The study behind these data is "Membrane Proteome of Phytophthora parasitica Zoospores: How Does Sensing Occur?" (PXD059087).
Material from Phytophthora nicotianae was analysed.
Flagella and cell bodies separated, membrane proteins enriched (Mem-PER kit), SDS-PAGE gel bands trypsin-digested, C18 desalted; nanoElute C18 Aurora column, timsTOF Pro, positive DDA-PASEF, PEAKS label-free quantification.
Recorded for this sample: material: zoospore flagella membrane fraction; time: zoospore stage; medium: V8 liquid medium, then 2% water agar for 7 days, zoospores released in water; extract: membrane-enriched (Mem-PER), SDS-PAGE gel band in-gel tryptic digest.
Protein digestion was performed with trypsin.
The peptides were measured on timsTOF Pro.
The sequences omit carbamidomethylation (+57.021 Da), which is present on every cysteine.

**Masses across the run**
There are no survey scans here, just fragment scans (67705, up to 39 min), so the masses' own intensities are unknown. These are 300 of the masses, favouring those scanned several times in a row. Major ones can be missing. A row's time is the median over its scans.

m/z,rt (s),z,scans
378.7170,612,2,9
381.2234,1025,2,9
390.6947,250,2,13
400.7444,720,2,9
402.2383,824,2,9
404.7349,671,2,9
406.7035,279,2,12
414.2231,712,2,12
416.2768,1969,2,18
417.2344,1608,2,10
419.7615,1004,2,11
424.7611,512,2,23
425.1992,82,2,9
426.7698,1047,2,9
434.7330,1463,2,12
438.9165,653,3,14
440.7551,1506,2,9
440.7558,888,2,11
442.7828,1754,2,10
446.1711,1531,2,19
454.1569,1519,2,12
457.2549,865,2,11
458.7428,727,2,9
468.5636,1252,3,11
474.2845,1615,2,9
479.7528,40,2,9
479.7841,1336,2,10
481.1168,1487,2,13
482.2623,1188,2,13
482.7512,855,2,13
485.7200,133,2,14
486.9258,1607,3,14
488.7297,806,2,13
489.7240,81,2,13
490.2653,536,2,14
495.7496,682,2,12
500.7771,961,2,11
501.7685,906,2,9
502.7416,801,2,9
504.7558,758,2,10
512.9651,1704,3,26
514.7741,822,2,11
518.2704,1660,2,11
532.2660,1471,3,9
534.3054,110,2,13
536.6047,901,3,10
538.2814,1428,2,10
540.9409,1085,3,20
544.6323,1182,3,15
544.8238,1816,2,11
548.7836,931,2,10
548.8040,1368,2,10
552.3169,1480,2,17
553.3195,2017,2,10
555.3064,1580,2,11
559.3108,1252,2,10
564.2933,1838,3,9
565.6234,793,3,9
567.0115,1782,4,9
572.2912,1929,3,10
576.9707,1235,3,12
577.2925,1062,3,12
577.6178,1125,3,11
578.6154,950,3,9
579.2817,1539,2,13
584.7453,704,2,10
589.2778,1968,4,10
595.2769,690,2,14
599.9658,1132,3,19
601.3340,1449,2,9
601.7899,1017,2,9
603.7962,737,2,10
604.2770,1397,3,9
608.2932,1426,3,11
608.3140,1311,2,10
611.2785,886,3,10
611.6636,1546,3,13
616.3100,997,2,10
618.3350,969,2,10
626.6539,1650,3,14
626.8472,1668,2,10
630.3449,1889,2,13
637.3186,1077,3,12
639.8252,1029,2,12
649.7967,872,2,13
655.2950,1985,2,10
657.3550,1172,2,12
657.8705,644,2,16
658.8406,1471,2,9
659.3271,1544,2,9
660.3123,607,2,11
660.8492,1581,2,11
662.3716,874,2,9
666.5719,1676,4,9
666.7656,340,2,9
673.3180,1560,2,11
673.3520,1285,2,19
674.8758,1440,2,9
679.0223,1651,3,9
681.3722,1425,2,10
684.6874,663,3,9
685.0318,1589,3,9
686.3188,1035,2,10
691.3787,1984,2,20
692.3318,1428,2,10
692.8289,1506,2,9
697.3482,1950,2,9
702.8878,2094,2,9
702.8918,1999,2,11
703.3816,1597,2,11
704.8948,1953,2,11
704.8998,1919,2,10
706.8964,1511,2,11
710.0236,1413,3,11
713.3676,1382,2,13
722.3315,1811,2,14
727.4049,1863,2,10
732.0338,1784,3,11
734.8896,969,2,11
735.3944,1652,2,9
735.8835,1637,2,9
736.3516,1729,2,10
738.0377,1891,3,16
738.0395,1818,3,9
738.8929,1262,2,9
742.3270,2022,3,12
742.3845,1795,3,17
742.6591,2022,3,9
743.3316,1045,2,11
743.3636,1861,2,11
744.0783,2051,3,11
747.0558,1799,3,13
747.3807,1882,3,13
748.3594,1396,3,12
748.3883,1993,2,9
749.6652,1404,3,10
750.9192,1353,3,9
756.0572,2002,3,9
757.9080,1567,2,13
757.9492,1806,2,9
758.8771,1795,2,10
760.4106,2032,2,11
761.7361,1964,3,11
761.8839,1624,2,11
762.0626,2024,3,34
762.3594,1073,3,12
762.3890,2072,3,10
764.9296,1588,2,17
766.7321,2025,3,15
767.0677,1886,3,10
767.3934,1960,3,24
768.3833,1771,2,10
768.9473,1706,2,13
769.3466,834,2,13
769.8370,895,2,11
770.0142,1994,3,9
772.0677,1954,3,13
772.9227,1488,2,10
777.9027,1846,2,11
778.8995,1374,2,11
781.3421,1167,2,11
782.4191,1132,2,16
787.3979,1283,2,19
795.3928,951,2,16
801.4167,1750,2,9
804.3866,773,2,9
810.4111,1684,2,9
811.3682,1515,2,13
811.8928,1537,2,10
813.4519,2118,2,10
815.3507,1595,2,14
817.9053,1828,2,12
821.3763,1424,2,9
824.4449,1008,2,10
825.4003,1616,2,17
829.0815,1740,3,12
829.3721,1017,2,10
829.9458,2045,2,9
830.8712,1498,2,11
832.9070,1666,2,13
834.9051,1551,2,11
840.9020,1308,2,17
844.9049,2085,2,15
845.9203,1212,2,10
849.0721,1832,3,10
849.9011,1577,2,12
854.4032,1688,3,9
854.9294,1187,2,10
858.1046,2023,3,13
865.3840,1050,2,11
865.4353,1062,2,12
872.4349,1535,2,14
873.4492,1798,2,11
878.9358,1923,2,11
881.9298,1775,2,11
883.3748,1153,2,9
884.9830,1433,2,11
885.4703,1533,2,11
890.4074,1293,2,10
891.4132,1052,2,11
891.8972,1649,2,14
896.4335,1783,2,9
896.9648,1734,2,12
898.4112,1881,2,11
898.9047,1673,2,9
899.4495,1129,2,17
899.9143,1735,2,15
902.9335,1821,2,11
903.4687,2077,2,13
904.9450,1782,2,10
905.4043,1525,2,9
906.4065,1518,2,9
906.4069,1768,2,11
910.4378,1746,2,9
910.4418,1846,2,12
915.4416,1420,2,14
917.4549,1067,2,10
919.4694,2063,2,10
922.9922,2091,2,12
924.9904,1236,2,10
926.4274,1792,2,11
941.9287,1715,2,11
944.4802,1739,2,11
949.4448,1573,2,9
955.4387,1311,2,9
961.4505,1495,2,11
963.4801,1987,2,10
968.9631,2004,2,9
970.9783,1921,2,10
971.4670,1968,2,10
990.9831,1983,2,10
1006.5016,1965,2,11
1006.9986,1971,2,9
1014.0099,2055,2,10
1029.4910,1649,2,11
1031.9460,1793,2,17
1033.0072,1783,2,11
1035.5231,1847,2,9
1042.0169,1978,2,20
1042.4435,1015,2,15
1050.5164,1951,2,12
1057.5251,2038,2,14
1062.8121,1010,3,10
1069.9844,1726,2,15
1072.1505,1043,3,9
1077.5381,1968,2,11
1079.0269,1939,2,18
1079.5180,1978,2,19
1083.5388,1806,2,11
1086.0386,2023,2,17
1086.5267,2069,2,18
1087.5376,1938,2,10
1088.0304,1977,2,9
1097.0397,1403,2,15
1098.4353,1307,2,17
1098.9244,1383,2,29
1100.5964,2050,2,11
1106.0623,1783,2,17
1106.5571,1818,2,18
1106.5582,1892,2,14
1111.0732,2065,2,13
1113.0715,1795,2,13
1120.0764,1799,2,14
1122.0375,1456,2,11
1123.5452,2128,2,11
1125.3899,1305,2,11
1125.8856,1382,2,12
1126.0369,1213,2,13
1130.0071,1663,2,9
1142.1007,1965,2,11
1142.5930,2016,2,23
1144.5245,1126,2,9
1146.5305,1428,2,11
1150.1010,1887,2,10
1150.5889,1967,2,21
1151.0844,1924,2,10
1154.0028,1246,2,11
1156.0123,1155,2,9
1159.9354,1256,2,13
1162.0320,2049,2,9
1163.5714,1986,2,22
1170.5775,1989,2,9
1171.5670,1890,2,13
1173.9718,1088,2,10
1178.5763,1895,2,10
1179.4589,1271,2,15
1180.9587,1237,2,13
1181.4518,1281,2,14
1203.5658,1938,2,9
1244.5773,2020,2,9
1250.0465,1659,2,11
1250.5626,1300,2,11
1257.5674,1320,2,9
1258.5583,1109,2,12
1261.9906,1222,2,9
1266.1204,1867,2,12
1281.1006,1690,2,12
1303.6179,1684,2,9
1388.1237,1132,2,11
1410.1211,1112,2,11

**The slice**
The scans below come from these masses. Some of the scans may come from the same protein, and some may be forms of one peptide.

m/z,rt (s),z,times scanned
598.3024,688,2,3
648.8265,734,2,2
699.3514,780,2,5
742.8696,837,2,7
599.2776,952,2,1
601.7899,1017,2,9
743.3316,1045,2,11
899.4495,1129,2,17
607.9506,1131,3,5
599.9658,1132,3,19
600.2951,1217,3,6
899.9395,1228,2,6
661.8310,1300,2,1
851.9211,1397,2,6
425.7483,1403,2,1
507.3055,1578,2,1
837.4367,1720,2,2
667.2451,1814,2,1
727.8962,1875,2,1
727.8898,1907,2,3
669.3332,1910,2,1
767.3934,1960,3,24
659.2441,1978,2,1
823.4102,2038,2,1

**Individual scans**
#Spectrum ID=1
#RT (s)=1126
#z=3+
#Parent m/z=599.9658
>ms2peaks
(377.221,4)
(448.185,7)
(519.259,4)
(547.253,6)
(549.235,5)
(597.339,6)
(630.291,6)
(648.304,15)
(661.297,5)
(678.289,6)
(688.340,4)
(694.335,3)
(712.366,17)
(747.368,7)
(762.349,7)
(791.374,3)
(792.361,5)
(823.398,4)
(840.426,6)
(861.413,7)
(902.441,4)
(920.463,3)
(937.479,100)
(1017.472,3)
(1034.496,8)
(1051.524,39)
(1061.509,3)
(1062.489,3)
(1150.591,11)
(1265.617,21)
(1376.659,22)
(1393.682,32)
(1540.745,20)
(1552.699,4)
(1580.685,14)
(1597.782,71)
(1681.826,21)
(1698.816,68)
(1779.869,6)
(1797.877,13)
Fragment annotation: {"448.185": "internal-GFQD", "597.339": "y5", "630.291": "b6-18", "648.304": "b6", "678.289": "internal-PQDEHA", "688.340": "y12-18(2+)", "712.366": "y6", "747.368": "b7", "823.398": "y7-17", "840.426": "y7", "861.413": "b8", "937.479": "y8", "1034.496": "y9-17", "1051.524": "y9", "1150.591": "y10", "1265.617": "y11", "1376.659": "y12-17", "1393.682": "y12", "1540.745": "y13", "1597.782": "y14", "1698.816": "y15", "1797.877": "parent"}
Matches:
1. VTGFQDVNPQDEHALK 99%

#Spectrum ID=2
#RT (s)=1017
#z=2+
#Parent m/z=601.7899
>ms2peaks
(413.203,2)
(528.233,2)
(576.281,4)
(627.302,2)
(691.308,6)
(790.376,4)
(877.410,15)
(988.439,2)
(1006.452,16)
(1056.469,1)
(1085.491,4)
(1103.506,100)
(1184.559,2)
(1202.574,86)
Fragment annotation: {"413.203": "b4", "528.233": "internal-PESVD", "576.281": "y4", "627.302": "b6", "691.308": "y5", "790.376": "y6", "877.410": "y7", "988.439": "y8-18", "1006.452": "y8", "1056.469": "b9", "1085.491": "y9-18", "1103.506": "y9", "1202.574": "parent"}
Matches:
1. VPESVDWQDK 99%

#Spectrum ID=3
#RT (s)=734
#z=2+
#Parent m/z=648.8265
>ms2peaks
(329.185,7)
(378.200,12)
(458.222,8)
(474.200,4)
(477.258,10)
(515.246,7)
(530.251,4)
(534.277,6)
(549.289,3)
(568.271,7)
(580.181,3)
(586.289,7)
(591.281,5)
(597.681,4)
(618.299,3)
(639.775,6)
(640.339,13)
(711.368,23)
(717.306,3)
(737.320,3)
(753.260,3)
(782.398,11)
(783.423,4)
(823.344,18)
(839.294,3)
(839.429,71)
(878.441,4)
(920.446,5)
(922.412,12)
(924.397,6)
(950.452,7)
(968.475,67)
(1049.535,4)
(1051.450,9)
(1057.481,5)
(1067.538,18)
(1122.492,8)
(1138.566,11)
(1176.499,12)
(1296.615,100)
Fragment annotation: {"329.185": "b4", "378.200": "y4", "458.222": "b5", "477.258": "y5", "515.246": "b6", "534.277": "y11(2+)", "568.271": "b7-18", "586.289": "b7", "640.339": "y6", "711.368": "y7", "782.398": "y8", "839.429": "y9", "950.452": "y10-18", "968.475": "y10", "1049.535": "y11-18", "1067.538": "y11", "1138.566": "y12"}
Matches:
1. TGAVEGAAYVSSGK 99%

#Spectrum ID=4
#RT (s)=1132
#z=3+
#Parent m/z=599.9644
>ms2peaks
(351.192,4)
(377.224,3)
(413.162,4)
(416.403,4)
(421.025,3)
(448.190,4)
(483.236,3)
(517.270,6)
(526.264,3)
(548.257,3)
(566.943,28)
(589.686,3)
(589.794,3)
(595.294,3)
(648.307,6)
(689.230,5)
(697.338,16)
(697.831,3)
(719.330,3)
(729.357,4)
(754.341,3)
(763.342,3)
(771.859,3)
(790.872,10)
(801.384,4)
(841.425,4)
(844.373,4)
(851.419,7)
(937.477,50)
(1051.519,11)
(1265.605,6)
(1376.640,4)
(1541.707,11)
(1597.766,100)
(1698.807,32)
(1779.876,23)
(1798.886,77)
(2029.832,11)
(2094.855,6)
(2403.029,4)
Same precursor as scan 1 and at about the same time. Shared peaks include that scan's b6, y8, y9, y11, y14 and y15.
Fragment annotation: {"526.264": "y9(2+)", "566.943": "y15(3+)", "648.307": "b6", "697.338": "y12(2+)", "729.357": "b7-18", "790.872": "y14-17(2+)", "937.477": "y8", "1051.519": "y9", "1265.605": "y11", "1376.640": "y12-17", "1597.766": "y14", "1698.807": "y15"}
Matches:
1. VTGFQDVNPQDEHALK 90%

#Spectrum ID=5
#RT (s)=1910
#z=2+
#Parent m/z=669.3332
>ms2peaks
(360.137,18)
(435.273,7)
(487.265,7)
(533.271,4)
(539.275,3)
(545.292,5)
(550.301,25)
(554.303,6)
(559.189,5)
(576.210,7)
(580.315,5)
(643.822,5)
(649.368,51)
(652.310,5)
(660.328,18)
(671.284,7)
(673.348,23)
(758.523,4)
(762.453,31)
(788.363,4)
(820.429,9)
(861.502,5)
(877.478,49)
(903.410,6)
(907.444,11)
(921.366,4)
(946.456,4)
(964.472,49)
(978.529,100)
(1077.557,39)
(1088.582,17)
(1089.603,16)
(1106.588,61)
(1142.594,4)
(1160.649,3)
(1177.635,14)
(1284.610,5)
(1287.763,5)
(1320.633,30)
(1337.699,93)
Fragment annotation: {"360.137": "b3", "435.273": "y3", "533.271": "y4-17", "550.301": "y4", "559.189": "b5-17", "576.210": "b5", "580.315": "y10-18(2+)", "649.368": "y5", "660.328": "parent-18(2+)", "671.284": "b6-18", "762.453": "y6", "788.363": "b7", "877.478": "y7", "978.529": "y8", "1088.582": "y9-18", "1106.588": "y9", "1177.635": "y10"}
Matches:
1. CAQTDIVDFIR 99%

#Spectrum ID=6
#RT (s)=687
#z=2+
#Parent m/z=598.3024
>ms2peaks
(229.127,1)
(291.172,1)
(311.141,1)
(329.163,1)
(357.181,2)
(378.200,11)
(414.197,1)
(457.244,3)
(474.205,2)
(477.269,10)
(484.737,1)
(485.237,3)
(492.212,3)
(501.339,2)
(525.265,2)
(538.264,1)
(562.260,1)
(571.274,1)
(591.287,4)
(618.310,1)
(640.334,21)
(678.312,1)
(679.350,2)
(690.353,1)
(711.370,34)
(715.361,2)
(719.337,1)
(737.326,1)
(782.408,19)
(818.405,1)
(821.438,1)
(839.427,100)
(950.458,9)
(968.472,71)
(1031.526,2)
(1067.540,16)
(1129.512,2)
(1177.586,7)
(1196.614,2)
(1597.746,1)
Relative to scan 3, the neutral mass is about 101.05 Da lighter. The peaks in common include scan 3's y4, y5, y6, y7, y8, y9, y10 and y11. Moved by the same mass: that scan's b5 to 357.181 (b4 here), b6 to 414.197 (b5 here), b7 to 485.237 (b6 here).
Fragment annotation: {"291.172": "y3", "357.181": "b4", "378.200": "y4", "414.197": "b5", "457.244": "a6", "477.269": "y5", "484.737": "y10(2+)", "485.237": "b6", "525.265": "y11-18(2+)", "538.264": "b7-18", "640.334": "y6", "711.370": "y7", "719.337": "b8", "782.408": "y8", "818.405": "b9", "839.427": "y9", "950.458": "y10-18", "968.472": "y10", "1067.540": "y11"}
Matches:
1. GAVEGAAYVSSGK 99%

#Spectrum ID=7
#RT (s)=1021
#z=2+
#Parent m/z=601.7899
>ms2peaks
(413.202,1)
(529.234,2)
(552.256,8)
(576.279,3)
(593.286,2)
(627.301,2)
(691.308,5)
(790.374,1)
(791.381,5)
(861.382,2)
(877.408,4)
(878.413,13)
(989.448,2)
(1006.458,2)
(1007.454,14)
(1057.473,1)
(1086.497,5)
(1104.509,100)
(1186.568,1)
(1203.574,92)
Same precursor as scan 2 and at about the same time. Shared peaks include that scan's b4, b6, y4, y5, y6, y7 and y8.
Fragment annotation: {"413.202": "b4", "552.256": "y9(2+)", "576.279": "y4", "627.301": "b6", "691.308": "y5", "790.374": "y6", "877.408": "y7", "1006.458": "y8"}
Matches:
1. VPESVDWQDK 90%

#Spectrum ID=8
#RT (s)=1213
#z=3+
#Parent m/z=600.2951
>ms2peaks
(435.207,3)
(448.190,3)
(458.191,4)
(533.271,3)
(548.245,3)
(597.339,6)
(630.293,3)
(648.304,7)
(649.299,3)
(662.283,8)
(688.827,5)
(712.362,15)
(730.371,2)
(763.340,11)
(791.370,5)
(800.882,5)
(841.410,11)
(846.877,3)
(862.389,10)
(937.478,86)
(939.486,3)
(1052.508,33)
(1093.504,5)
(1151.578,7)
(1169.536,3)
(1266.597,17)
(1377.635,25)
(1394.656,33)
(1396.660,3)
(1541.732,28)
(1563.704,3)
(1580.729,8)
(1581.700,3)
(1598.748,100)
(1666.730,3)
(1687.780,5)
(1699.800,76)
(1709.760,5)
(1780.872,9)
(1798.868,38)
Relative to scan 1, the neutral mass is about 0.99 Da heavier. Shared peaks include scan 1's b6, y5, y6 and y8. Moved by the same mass: that scan's b8 to 862.389, y9 to 1052.508, y10 to 1151.578, y11 to 1266.597, y12 to 1394.656.
Fragment annotation: {"458.191": "internal-QDVN(+0.98)", "533.271": "b5", "597.339": "y5", "630.293": "b6-18", "648.304": "b6", "688.827": "y12-18(2+)", "712.362": "y6", "791.370": "y14-17(2+)", "841.410": "y15-18(2+)", "862.389": "b8", "937.478": "y8", "1052.508": "y9", "1151.578": "y10", "1266.597": "y11", "1377.635": "y12-17", "1394.656": "y12", "1541.732": "y13", "1580.729": "y14-18", "1581.700": "y14-17", "1598.748": "y14", "1699.800": "y15", "1798.868": "parent"}
Matches:
1. VTGFQDVN(+0.98)PQDEHALK 95%

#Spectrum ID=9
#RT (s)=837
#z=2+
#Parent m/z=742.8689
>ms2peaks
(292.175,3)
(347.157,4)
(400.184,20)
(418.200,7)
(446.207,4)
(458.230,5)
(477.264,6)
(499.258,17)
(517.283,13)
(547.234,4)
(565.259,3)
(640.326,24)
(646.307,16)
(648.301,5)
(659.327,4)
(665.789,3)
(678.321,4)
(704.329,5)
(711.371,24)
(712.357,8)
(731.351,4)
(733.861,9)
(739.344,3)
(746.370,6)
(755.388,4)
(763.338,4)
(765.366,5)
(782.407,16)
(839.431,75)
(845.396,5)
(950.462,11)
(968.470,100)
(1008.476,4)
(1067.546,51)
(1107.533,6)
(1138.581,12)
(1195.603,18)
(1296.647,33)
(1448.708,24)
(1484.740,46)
Against scan 3, the neutral mass is about 188.08 Da heavier. Shared peaks include that scan's y5, y6, y7, y8, y9, y10, y11 and y12. Moved by the same mass: that scan's b5 to 646.307 (b7 here).
Fragment annotation: {"347.157": "b4", "400.184": "b5-18", "418.200": "b5", "477.264": "y5", "499.258": "b6-18", "640.326": "y6", "646.307": "b7", "711.371": "y7", "733.861": "parent-18(2+)", "782.407": "y8", "839.431": "y9", "845.396": "b10", "950.462": "y10-18", "968.470": "y10", "1008.476": "b11", "1067.546": "y11", "1107.533": "b12", "1138.581": "y12", "1195.603": "y13", "1296.647": "y14"}
Matches:
1. STTGAVEGAAYVSSGK 99%

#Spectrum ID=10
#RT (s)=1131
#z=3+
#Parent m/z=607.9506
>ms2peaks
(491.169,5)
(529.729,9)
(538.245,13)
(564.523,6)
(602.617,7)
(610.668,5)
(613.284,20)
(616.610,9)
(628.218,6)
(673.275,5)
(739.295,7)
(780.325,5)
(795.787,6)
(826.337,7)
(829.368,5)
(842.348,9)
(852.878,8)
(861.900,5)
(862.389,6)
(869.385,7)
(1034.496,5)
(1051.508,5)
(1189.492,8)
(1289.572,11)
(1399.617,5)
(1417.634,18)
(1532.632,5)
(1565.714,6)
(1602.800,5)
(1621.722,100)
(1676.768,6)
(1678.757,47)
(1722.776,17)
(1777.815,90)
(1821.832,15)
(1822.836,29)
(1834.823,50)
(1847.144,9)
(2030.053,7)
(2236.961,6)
Fragment annotation: {"529.729": "y9-17(2+)", "538.245": "y9(2+)", "829.368": "b15-18(2+)", "852.878": "y15-18(2+)", "861.900": "y15(2+)", "1289.572": "y11", "1399.617": "y12-18", "1417.634": "y12", "1621.722": "y14", "1722.776": "y15", "1821.832": "parent", "1822.836": "parent iso1"}
Matches:
1. VTGFQDVNPQDEHALK + an aluminium ion in place of three protons (+23.958 Da) (site open) 40%

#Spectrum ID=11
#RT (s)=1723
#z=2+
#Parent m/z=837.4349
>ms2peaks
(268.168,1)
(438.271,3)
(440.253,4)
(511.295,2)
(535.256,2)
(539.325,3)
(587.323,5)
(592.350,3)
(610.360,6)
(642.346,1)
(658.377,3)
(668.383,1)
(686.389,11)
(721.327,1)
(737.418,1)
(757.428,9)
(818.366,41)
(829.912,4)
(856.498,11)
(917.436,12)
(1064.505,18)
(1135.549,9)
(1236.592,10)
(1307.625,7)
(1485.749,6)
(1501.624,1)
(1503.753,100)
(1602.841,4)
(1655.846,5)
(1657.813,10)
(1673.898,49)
Fragment annotation: {"268.168": "b3", "438.271": "b5", "440.253": "internal-PVATA", "535.256": "y5", "539.325": "b6", "587.323": "internal-PVATAF", "592.350": "b7-18", "610.360": "b7", "721.327": "y7", "757.428": "b8", "818.366": "y8", "856.498": "b9", "917.436": "y9", "1064.505": "y10", "1135.549": "y11", "1236.592": "y12", "1307.625": "y13", "1485.749": "y15-18", "1503.753": "y15", "1602.841": "y16"}
Matches:
1. AVPVATAFVPADGTDSR 99%

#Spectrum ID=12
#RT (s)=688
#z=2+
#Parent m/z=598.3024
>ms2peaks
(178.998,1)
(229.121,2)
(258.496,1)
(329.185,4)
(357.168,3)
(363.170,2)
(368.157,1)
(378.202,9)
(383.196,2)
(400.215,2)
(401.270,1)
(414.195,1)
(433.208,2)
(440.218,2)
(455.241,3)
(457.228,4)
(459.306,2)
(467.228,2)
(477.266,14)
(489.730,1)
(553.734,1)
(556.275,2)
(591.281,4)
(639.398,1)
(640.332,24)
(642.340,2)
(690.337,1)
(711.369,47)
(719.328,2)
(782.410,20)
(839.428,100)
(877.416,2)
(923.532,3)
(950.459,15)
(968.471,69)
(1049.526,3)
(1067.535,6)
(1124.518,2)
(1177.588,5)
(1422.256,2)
Same precursor as scan 6 and at about the same time. The peaks in common include that scan's y4, y5, y6, y7, y8, y9, y10 and y11.
Fragment annotation: {"229.121": "internal-VE", "363.170": "internal-GAAY", "378.202": "y4", "383.196": "y8-17(2+)", "414.195": "b5", "467.228": "b6-18", "477.266": "y5", "556.275": "b7", "640.332": "y6", "711.369": "y7", "719.328": "b8", "782.410": "y8", "839.428": "y9", "950.459": "y10-18", "968.471": "y10", "1049.526": "y11-18", "1067.535": "y11"}
Matches:
1. GAVEGAAYVSSGK 99%

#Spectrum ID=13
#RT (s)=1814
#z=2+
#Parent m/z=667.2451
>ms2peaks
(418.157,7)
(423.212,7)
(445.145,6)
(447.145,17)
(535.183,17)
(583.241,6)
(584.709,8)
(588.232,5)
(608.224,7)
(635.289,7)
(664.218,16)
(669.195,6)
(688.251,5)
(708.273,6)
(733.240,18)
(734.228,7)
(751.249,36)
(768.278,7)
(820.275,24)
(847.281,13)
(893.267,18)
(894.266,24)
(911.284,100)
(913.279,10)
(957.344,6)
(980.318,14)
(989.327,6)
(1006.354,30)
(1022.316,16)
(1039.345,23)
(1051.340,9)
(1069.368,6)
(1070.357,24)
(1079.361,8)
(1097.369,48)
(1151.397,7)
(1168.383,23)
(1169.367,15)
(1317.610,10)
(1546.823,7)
Fragment annotation: {"418.157": "internal-CWA", "583.241": "y4", "664.218": "b6", "733.240": "b7-18", "734.228": "b7-17", "751.249": "b7", "847.281": "b8-64", "893.267": "b8-18", "894.266": "b8-17", "911.284": "b8", "1069.368": "a9", "1079.361": "b9-18", "1097.369": "b9", "1168.383": "b10"}
Matches:
1. NQGM(+15.99)CGSCWAF 98%

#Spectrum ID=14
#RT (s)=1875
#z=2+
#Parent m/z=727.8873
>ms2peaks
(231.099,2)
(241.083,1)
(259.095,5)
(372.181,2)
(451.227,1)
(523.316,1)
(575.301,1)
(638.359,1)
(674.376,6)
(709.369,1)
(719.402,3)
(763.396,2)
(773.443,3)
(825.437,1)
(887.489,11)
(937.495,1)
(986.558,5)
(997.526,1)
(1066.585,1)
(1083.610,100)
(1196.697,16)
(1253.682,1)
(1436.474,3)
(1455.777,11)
Fragment annotation: {"231.099": "a2", "241.083": "b2-18", "259.095": "b2", "372.181": "b3", "638.359": "internal-PVNVVE", "674.376": "y6", "763.396": "b7-18", "773.443": "y7", "887.489": "y8", "986.558": "y9", "1066.585": "y10-17", "1083.610": "y10", "1196.697": "y11"}
Matches:
1. EEIPVNVVEGELK 90%

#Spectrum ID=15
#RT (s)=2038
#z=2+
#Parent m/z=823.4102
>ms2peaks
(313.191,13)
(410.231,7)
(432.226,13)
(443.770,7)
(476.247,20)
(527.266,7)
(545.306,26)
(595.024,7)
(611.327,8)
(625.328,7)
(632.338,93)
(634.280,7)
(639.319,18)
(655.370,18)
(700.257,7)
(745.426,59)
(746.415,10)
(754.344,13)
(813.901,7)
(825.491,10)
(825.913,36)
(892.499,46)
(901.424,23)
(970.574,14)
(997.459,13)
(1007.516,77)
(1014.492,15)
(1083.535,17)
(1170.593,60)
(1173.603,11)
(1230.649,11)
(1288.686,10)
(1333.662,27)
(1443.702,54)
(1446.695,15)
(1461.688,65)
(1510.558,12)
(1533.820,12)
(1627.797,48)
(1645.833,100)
Fragment annotation: {"313.191": "b3", "432.226": "y3", "476.247": "b4", "545.306": "y4", "611.327": "a5", "632.338": "y5", "639.319": "b5", "745.426": "y6", "754.344": "b6", "892.499": "y7", "901.424": "b7", "997.459": "b8-17", "1007.516": "y8", "1014.492": "b8", "1083.535": "b9-18", "1170.593": "y9", "1333.662": "y10", "1443.702": "y11-18", "1461.688": "y11", "1645.833": "parent"}
Matches:
1. LAQYYDFLSIQER 90%

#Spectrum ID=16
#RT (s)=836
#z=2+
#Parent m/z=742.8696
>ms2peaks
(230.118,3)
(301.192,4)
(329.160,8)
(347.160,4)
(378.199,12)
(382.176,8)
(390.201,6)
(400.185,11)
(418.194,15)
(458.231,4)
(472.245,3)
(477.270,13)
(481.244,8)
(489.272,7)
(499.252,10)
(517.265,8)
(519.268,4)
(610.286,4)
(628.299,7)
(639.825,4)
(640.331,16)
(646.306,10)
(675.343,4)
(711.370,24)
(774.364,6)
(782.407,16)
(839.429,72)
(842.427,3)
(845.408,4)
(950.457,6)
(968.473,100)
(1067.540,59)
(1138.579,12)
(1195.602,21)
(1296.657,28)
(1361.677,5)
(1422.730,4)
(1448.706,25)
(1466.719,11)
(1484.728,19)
The same precursor as scan 9 and at about the same time. Recurring here: scan 9's y7, y8, y9, y10, y11, y12, y13 and y14.
Fragment annotation: {"347.160": "b4", "378.199": "y4", "390.201": "a5", "400.185": "b5-18", "418.194": "b5", "477.270": "y5", "489.272": "a6", "499.252": "b6-18", "517.265": "b6", "628.299": "b7-18", "639.825": "y14-18(2+)", "640.331": "y6", "646.306": "b7", "711.370": "y7", "774.364": "b9", "782.407": "y8", "839.429": "y9", "845.408": "b10", "950.457": "y10-18", "968.473": "y10", "1067.540": "y11", "1138.579": "y12", "1195.602": "y13", "1296.657": "y14", "1484.728": "parent"}
Matches:
1. STTGAVEGAAYVSSGK 99%

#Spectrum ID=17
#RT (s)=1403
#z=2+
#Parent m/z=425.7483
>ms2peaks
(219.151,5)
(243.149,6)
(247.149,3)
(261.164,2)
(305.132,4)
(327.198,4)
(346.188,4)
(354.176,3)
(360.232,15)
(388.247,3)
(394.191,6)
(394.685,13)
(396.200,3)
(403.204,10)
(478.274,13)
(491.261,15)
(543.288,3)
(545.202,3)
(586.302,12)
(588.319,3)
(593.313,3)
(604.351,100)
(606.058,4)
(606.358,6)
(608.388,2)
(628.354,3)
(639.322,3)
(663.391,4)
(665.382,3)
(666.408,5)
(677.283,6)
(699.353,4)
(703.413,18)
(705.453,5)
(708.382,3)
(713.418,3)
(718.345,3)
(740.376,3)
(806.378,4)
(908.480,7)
Fragment annotation: {"219.151": "a2", "247.149": "b2", "360.232": "b3", "491.261": "b4", "604.351": "y5", "703.413": "y6"}
Matches:
1. FVLMVNK 85%

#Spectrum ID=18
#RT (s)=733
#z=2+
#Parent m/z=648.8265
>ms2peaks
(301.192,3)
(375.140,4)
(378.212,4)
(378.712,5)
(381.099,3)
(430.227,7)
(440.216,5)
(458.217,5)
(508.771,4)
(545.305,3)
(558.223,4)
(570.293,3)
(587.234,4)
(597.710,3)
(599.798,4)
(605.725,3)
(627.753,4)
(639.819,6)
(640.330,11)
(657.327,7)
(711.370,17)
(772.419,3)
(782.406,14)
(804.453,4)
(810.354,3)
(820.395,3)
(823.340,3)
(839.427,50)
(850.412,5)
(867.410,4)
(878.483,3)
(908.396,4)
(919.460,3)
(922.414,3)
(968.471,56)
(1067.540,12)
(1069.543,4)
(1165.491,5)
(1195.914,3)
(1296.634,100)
Same precursor as scan 3 and at about the same time. The peaks in common include scan 3's y6, y7, y8, y9, y10 and y11.
Fragment annotation: {"440.216": "b5-18", "639.819": "parent-18(2+)", "640.330": "y6", "657.327": "b8", "711.370": "y7", "782.406": "y8", "820.395": "b9", "839.427": "y9", "919.460": "b10", "968.471": "y10", "1067.540": "y11"}
Matches:
1. TGAVEGAAYVSSGK 99%

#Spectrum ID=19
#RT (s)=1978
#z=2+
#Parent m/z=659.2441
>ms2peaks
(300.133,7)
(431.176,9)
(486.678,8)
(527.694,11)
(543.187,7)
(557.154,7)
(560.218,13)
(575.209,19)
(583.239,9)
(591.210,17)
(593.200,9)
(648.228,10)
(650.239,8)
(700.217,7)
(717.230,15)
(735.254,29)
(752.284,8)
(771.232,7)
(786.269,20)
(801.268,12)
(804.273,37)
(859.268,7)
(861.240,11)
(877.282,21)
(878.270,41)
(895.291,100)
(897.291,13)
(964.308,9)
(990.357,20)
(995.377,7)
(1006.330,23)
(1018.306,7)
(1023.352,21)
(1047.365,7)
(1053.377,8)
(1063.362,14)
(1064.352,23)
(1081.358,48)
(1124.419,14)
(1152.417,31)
Compared with scan 13, the neutral mass is about 16.00 Da lighter. Recurring here: scan 13's y4. Shifted by that mass: that scan's b6 to 648.228, b7 to 735.254, b8 to 895.291, b9 to 1081.358.
Fragment annotation: {"300.133": "b3", "431.176": "b4", "583.239": "y4", "591.210": "b5", "648.228": "b6", "650.239": "parent-18(2+)", "735.254": "b7", "877.282": "b8-18", "878.270": "b8-17", "895.291": "b8", "1053.377": "a9", "1063.362": "b9-18", "1064.352": "b9-17", "1081.358": "b9", "1124.419": "a10", "1152.417": "b10"}
Matches:
1. NQGMCGSCWAF 99%

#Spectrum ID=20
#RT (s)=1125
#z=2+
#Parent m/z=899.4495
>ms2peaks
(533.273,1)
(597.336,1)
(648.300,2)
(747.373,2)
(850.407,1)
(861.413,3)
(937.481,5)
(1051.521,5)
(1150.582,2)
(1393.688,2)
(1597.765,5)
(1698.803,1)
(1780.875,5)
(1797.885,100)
Same neutral mass as scan 1, at another charge and at about the same time. Recurring here: scan 1's b8, y5, y8, y9, y10, y12, y14 and y15.
Fragment annotation: {"533.273": "b5", "597.336": "y5", "648.300": "b6", "747.373": "b7", "861.413": "b8", "937.481": "y8", "1051.521": "y9", "1150.582": "y10", "1393.688": "y12", "1597.765": "y14", "1698.803": "y15", "1797.885": "parent"}
Matches:
1. VTGFQDVNPQDEHALK 99%

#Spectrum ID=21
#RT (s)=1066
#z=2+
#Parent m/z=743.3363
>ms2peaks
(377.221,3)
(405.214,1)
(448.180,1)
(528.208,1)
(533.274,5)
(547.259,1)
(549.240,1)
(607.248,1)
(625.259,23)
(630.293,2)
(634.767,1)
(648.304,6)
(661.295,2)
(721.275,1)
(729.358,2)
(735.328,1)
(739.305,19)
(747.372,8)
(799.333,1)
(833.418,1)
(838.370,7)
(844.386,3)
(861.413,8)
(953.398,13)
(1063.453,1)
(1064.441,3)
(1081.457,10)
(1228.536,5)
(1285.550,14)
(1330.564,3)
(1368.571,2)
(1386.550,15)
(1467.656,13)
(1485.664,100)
Relative to scan 4, the neutral mass is about 312.21 Da lighter. Shared peaks include that scan's b6. Moved by the same mass: scan 4's y8 to 625.259 (y5 here), y9 to 739.305 (y6 here), y11 to 953.398 (y8 here), y14 to 1285.550 (y11 here).
Fragment annotation: {"377.221": "a4", "405.214": "b4", "528.208": "y4", "533.274": "b5", "607.248": "y5-18", "625.259": "y5", "630.293": "b6-18", "634.767": "y11-17(2+)", "648.304": "b6", "729.358": "b7-18", "739.305": "y6", "747.372": "b7", "833.418": "a8", "838.370": "y7", "844.386": "b8-17", "861.413": "b8", "953.398": "y8", "1063.453": "y9-18", "1064.441": "y9-17", "1081.457": "y9", "1228.536": "y10", "1285.550": "y11", "1368.571": "y12-18", "1485.664": "parent"}
Matches:
1. VTGFQDVNPQDEH 99%

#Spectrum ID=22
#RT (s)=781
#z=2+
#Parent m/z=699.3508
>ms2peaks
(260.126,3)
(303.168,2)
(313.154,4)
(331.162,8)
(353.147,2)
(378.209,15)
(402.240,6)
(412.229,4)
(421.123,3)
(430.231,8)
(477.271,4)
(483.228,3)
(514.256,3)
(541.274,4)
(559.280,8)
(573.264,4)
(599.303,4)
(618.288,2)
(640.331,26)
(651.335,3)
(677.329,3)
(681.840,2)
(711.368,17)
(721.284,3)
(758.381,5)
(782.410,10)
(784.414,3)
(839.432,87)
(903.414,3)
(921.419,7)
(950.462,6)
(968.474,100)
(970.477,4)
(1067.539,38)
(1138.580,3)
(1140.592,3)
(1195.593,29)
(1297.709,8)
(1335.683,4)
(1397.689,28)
Against scan 9, the neutral mass is about 87.04 Da lighter. Shared peaks include scan 9's y6, y7, y8, y9, y10, y11, y12 and y13. Shifted by that mass: scan 9's b4 to 260.126 (b3 here), b5 to 331.162 (b4 here), b7 to 559.280 (b6 here), b11 to 921.419 (b10 here).
Fragment annotation: {"260.126": "b3", "303.168": "a4", "313.154": "b4-18", "331.162": "b4", "402.240": "a5", "412.229": "b5-18", "430.231": "b5", "477.271": "y5", "541.274": "b6-18", "559.280": "b6", "640.331": "y6", "711.368": "y7", "758.381": "b9", "782.410": "y8", "839.432": "y9", "903.414": "b10-18", "921.419": "b10", "950.462": "y10-18", "968.474": "y10", "1067.539": "y11", "1138.580": "y12", "1195.593": "y13", "1397.689": "parent"}
Matches:
1. TTGAVEGAAYVSSGK 99%

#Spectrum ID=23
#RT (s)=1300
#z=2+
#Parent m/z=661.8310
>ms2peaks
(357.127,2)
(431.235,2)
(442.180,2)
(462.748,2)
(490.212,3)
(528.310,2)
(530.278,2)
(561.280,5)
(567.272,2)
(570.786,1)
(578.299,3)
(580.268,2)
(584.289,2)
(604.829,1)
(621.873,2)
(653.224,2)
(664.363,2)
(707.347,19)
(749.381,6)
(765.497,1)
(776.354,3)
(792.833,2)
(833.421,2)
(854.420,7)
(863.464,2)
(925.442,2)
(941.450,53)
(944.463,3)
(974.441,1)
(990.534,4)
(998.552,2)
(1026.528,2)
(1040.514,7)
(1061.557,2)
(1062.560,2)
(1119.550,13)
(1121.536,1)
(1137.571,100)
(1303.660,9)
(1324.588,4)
Fragment annotation: {"578.299": "internal-PVSFF", "707.347": "y7", "854.420": "y8", "941.450": "y9", "974.441": "b10-17", "1040.514": "y10", "1119.550": "y11-18", "1137.571": "y11"}
Matches:
1. GQPVSFFGNGNAK 90%

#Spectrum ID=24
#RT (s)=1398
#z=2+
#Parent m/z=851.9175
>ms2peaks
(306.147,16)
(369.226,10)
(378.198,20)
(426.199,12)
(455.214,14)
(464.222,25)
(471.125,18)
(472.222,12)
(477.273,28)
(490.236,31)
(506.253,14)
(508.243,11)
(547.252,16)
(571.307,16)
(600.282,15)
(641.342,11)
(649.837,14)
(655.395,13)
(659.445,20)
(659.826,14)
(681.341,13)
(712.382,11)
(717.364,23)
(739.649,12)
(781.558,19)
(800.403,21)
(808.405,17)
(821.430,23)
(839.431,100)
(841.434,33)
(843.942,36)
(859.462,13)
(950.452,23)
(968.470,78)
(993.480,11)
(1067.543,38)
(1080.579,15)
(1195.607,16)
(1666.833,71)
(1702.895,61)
Against scan 16, this peptide measures about 218.10 Da heavier. Shared peaks include scan 16's y4, y5, y9, y10, y11 and y13.
Fragment annotation: {"306.147": "b3", "378.198": "y4", "477.273": "y5", "490.236": "b5-18", "508.243": "b5", "547.252": "b6-18", "717.364": "b8-18", "821.430": "y9-18", "839.431": "y9", "950.452": "y10-18", "968.470": "y10", "1067.543": "y11", "1195.607": "y13"}
Matches:
1. AFSTTGAVEGAAYVSSGK 90%

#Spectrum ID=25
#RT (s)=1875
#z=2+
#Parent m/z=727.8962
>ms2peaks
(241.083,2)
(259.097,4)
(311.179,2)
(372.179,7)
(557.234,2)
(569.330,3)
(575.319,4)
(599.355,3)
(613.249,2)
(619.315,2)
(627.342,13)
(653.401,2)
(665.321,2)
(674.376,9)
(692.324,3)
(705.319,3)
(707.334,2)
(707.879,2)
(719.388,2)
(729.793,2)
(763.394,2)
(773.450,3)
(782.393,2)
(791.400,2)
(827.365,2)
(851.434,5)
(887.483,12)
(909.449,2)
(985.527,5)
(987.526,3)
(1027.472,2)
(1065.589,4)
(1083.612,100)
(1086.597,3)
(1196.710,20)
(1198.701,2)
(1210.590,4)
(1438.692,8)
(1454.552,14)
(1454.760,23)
Same precursor as scan 14 and at about the same time. Recurring here: that scan's b2, b3, y6, y7, y8, y10 and y11.
Fragment annotation: {"241.083": "b2-18", "259.097": "b2", "372.179": "b3", "575.319": "y5", "665.321": "b6-17", "674.376": "y6", "719.388": "parent-17(2+)", "763.394": "b7-18", "773.450": "y7", "887.483": "y8", "1065.589": "y10-18", "1083.612": "y10", "1196.710": "y11"}
Matches:
1. EEIPVNVVEGELK 90%

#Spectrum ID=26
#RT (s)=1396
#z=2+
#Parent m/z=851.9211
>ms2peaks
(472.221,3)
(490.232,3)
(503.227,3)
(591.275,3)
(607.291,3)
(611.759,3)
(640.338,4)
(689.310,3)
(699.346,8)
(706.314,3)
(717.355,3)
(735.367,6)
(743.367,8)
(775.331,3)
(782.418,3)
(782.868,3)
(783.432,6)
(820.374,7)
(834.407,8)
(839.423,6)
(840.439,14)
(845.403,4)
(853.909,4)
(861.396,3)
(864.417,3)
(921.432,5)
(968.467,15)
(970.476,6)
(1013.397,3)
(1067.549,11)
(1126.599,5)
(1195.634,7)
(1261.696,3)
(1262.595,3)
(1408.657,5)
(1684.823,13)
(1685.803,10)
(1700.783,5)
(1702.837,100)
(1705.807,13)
Same precursor as scan 24 and at about the same time. Shared peaks include that scan's y9, y10 and y11.
Fragment annotation: {"490.232": "b5-18", "640.338": "y6", "699.346": "y15(2+)", "717.355": "b8-18", "735.367": "b8", "782.418": "y8", "839.423": "y9", "864.417": "b9", "921.432": "b10", "968.467": "y10", "1067.549": "y11", "1702.837": "parent"}
Matches:
1. AFSTTGAVEGAAYVSSGK 90%

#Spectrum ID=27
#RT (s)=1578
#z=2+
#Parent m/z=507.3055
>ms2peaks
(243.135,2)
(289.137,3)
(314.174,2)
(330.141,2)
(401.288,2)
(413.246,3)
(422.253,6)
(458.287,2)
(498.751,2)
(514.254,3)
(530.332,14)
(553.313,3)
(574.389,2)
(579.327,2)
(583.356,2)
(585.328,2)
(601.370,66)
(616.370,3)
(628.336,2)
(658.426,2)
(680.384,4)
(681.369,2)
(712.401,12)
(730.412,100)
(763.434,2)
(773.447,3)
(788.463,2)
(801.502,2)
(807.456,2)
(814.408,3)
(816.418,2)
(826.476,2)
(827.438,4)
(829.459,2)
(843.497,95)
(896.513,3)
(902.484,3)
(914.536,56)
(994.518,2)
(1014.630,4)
Fragment annotation: {"243.135": "internal-LE", "314.174": "internal-ALE", "401.288": "y3", "413.246": "b4", "422.253": "y7(2+)", "530.332": "y4", "583.356": "y5-18", "601.370": "y5", "712.401": "y6-18", "730.412": "y6", "826.476": "y7-17", "843.497": "y7", "914.536": "y8"}
Matches:
1. VALEAEIIR 99%

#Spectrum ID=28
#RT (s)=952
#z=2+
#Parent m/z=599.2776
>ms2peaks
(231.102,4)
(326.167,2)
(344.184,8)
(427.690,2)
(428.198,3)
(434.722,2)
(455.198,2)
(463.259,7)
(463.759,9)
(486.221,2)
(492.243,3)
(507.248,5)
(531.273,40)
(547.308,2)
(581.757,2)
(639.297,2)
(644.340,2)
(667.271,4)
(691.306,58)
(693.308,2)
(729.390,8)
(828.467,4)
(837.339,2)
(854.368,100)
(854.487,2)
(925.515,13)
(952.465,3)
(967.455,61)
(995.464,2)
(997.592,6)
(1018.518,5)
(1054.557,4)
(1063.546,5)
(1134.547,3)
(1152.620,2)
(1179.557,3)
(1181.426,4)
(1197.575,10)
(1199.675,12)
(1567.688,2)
Fragment annotation: {"231.102": "b2", "344.184": "b3", "427.690": "y6(2+)", "507.248": "b4", "531.273": "y4", "667.271": "b5", "691.306": "y5", "837.339": "y6-17", "854.368": "y6", "967.455": "y7"}
Matches:
1. TEIYCPVCR 99%

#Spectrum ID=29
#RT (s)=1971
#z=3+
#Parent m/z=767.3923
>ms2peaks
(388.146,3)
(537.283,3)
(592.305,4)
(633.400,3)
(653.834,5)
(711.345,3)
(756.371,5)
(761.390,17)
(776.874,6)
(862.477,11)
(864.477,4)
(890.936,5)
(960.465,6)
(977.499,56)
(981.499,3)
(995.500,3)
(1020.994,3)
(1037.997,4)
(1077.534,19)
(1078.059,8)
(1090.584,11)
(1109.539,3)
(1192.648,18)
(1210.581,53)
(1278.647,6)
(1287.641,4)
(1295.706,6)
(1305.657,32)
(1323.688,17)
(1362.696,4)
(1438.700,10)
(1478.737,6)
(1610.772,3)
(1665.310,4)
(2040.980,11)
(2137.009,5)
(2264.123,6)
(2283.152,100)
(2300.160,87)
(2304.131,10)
Fragment annotation: none
Matches: unidentified

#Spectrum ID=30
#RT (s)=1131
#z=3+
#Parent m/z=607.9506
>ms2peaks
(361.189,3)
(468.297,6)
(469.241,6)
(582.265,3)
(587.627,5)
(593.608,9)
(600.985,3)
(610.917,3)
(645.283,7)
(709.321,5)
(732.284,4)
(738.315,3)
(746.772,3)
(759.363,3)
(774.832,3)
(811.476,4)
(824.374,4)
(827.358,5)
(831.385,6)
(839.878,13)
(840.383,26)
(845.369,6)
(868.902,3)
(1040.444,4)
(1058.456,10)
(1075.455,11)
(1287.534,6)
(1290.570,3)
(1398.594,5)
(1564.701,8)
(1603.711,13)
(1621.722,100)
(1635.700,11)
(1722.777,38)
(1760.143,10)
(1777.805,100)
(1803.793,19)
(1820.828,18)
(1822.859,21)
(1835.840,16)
Fragment annotation: {"468.297": "y4", "469.241": "y8(2+)", "645.283": "y11(2+)", "709.321": "y12(2+)", "1564.701": "y13", "1603.711": "y14-18", "1621.722": "y14", "1722.777": "y15"}
Matches:
1. VTGFQDVNPQDEHALK with an aluminium ion in place of three protons (+23.958 Da) (unlocalised) 40%

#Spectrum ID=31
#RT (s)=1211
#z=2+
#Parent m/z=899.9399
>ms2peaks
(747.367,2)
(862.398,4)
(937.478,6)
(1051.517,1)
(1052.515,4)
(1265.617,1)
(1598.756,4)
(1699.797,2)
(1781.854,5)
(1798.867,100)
Same neutral mass as scan 8, in a different charge state and at about the same time. A modification may sit on another residue here, which would move the fragments between the two sites. Shared peaks include that scan's b8, y8, y14 and y15.
Fragment annotation: {"862.398": "b8", "937.478": "y8", "1051.517": "y9", "1265.617": "y11", "1598.756": "y14", "1699.797": "y15", "1798.867": "parent"}
Matches:
1. VTGFQ(+0.98)DVNPQDEHALK 80%
2. VTGFQDVN(+0.98)PQDEHALK 5%

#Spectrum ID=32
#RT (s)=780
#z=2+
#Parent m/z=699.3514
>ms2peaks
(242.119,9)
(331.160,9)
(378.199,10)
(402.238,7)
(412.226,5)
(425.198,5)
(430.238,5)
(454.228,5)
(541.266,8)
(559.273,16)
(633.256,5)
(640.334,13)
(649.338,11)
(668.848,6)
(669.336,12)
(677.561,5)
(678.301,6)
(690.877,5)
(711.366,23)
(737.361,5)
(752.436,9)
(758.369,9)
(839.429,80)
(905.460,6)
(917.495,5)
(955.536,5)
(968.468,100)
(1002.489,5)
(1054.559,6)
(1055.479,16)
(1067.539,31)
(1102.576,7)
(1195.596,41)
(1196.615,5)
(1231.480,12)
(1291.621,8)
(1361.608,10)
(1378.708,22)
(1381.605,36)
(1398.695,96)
The same precursor as scan 22 and at about the same time. Shared peaks include that scan's b6, b9, y6, y7, y9, y10, y11 and y13.
Fragment annotation: {"331.160": "b4", "378.199": "y4", "541.266": "b6-18", "559.273": "b6", "640.334": "y6", "711.366": "y7", "758.369": "b9", "839.429": "y9", "968.468": "y10", "1002.489": "b11-18", "1067.539": "y11", "1195.596": "y13"}
Matches:
1. TTGAVEGAAYVSSGK 99%

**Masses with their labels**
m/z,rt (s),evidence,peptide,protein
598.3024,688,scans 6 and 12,GAVEGAAYVSSGK,Peptidase C1A papain C-terminal domain-containing protein (W2KZW9)
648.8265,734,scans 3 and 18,TGAVEGAAYVSSGK,Peptidase C1A papain C-terminal domain-containing protein (W2KZW9)
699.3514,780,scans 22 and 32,TTGAVEGAAYVSSGK,Peptidase C1A papain C-terminal domain-containing protein (W2KZW9)
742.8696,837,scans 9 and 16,STTGAVEGAAYVSSGK,Peptidase C1A papain C-terminal domain-containing protein (W2KZW9)
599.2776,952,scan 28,TEIYCPVCR,RING-type domain-containing protein (A0A0W8C508)
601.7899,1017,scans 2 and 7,VPESVDWQDK,Peptidase C1A papain C-terminal domain-containing protein (W2KZW9)
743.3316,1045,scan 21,VTGFQDVNPQDEH,Peptidase C1A papain C-terminal domain-containing protein (W2KZW9)
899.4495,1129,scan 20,VTGFQDVNPQDEHALK,Peptidase C1A papain C-terminal domain-containing protein (W2KZW9)
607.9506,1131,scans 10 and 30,VTGFQDVNPQDEHALK with an aluminium ion in place of three protons (+23.958 Da) (unlocalised) (only a guess),"Peptidase C1A papain C-terminal domain-containing protein (W2KZW9), if the peptide is right"
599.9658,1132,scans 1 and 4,VTGFQDVNPQDEHALK,Peptidase C1A papain C-terminal domain-containing protein (W2KZW9)
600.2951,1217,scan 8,VTGFQDVN(+0.98)PQDEHALK,Peptidase C1A papain C-terminal domain-containing protein (W2KZW9)
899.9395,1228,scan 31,VTGFQ(+0.98)DVNPQDEHALK (site uncertain),Peptidase C1A papain C-terminal domain-containing protein (W2KZW9)
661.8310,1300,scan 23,GQPVSFFGNGNAK,a variant or close relative of Peptidase C1A papain C-terminal domain-containing protein (W2KZW9)
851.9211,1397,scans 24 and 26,AFSTTGAVEGAAYVSSGK,Peptidase C1A papain C-terminal domain-containing protein (W2KZW9)
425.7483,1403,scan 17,FVLMVNK,AP complex subunit sigma (W2FZF7)
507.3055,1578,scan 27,VALEAEIIR,AP complex subunit sigma (W2FZF7)
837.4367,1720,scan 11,AVPVATAFVPADGTDSR,RING-type domain-containing protein (A0A0W8C508)
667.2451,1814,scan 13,NQGM(+15.99)CGSCWAF,Peptidase C1A papain C-terminal domain-containing protein (W2KZW9)
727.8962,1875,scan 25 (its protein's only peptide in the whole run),EEIPVNVVEGELK,Gamma-glutamylcyclotransferase family protein (A0A0W8DD19) (rests on one peptide)
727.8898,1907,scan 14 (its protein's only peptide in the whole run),EEIPVNVVEGELK,Gamma-glutamylcyclotransferase family protein (A0A0W8DD19) (rests on one peptide)
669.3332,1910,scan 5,CAQTDIVDFIR,RING-type domain-containing protein (A0A0W8C508)
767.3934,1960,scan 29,unlabelled,-
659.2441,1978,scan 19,NQGMCGSCWAF,Peptidase C1A papain C-terminal domain-containing protein (W2KZW9)
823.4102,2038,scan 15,LAQYYDFLSIQER,AP complex subunit sigma (W2FZF7)

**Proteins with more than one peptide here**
- Scans 1, 2, 3, 4, 6, 7, 8, 9, 12, 13, 16, 18, 19, 20, 21, 22, 23, 24, 26, 31 and 32: 10 peptides of Peptidase C1A papain C-terminal domain-containing protein (L917_10703, W2KZW9) or of its close relatives. Scans 10 and 30 may belong here too.
- Scans 5, 11 and 28: 3 peptides of RING-type domain-containing protein (AM587_10009035, A0A0W8C508). These scans cover residues 74-82, 114-130 and 162-172 of its 636 residues.
- Scans 15, 17 and 27: 3 peptides of AP complex subunit sigma (L914_17169, W2FZF7). These scans cover residues 4-10 and 16-37 of its 144 residues.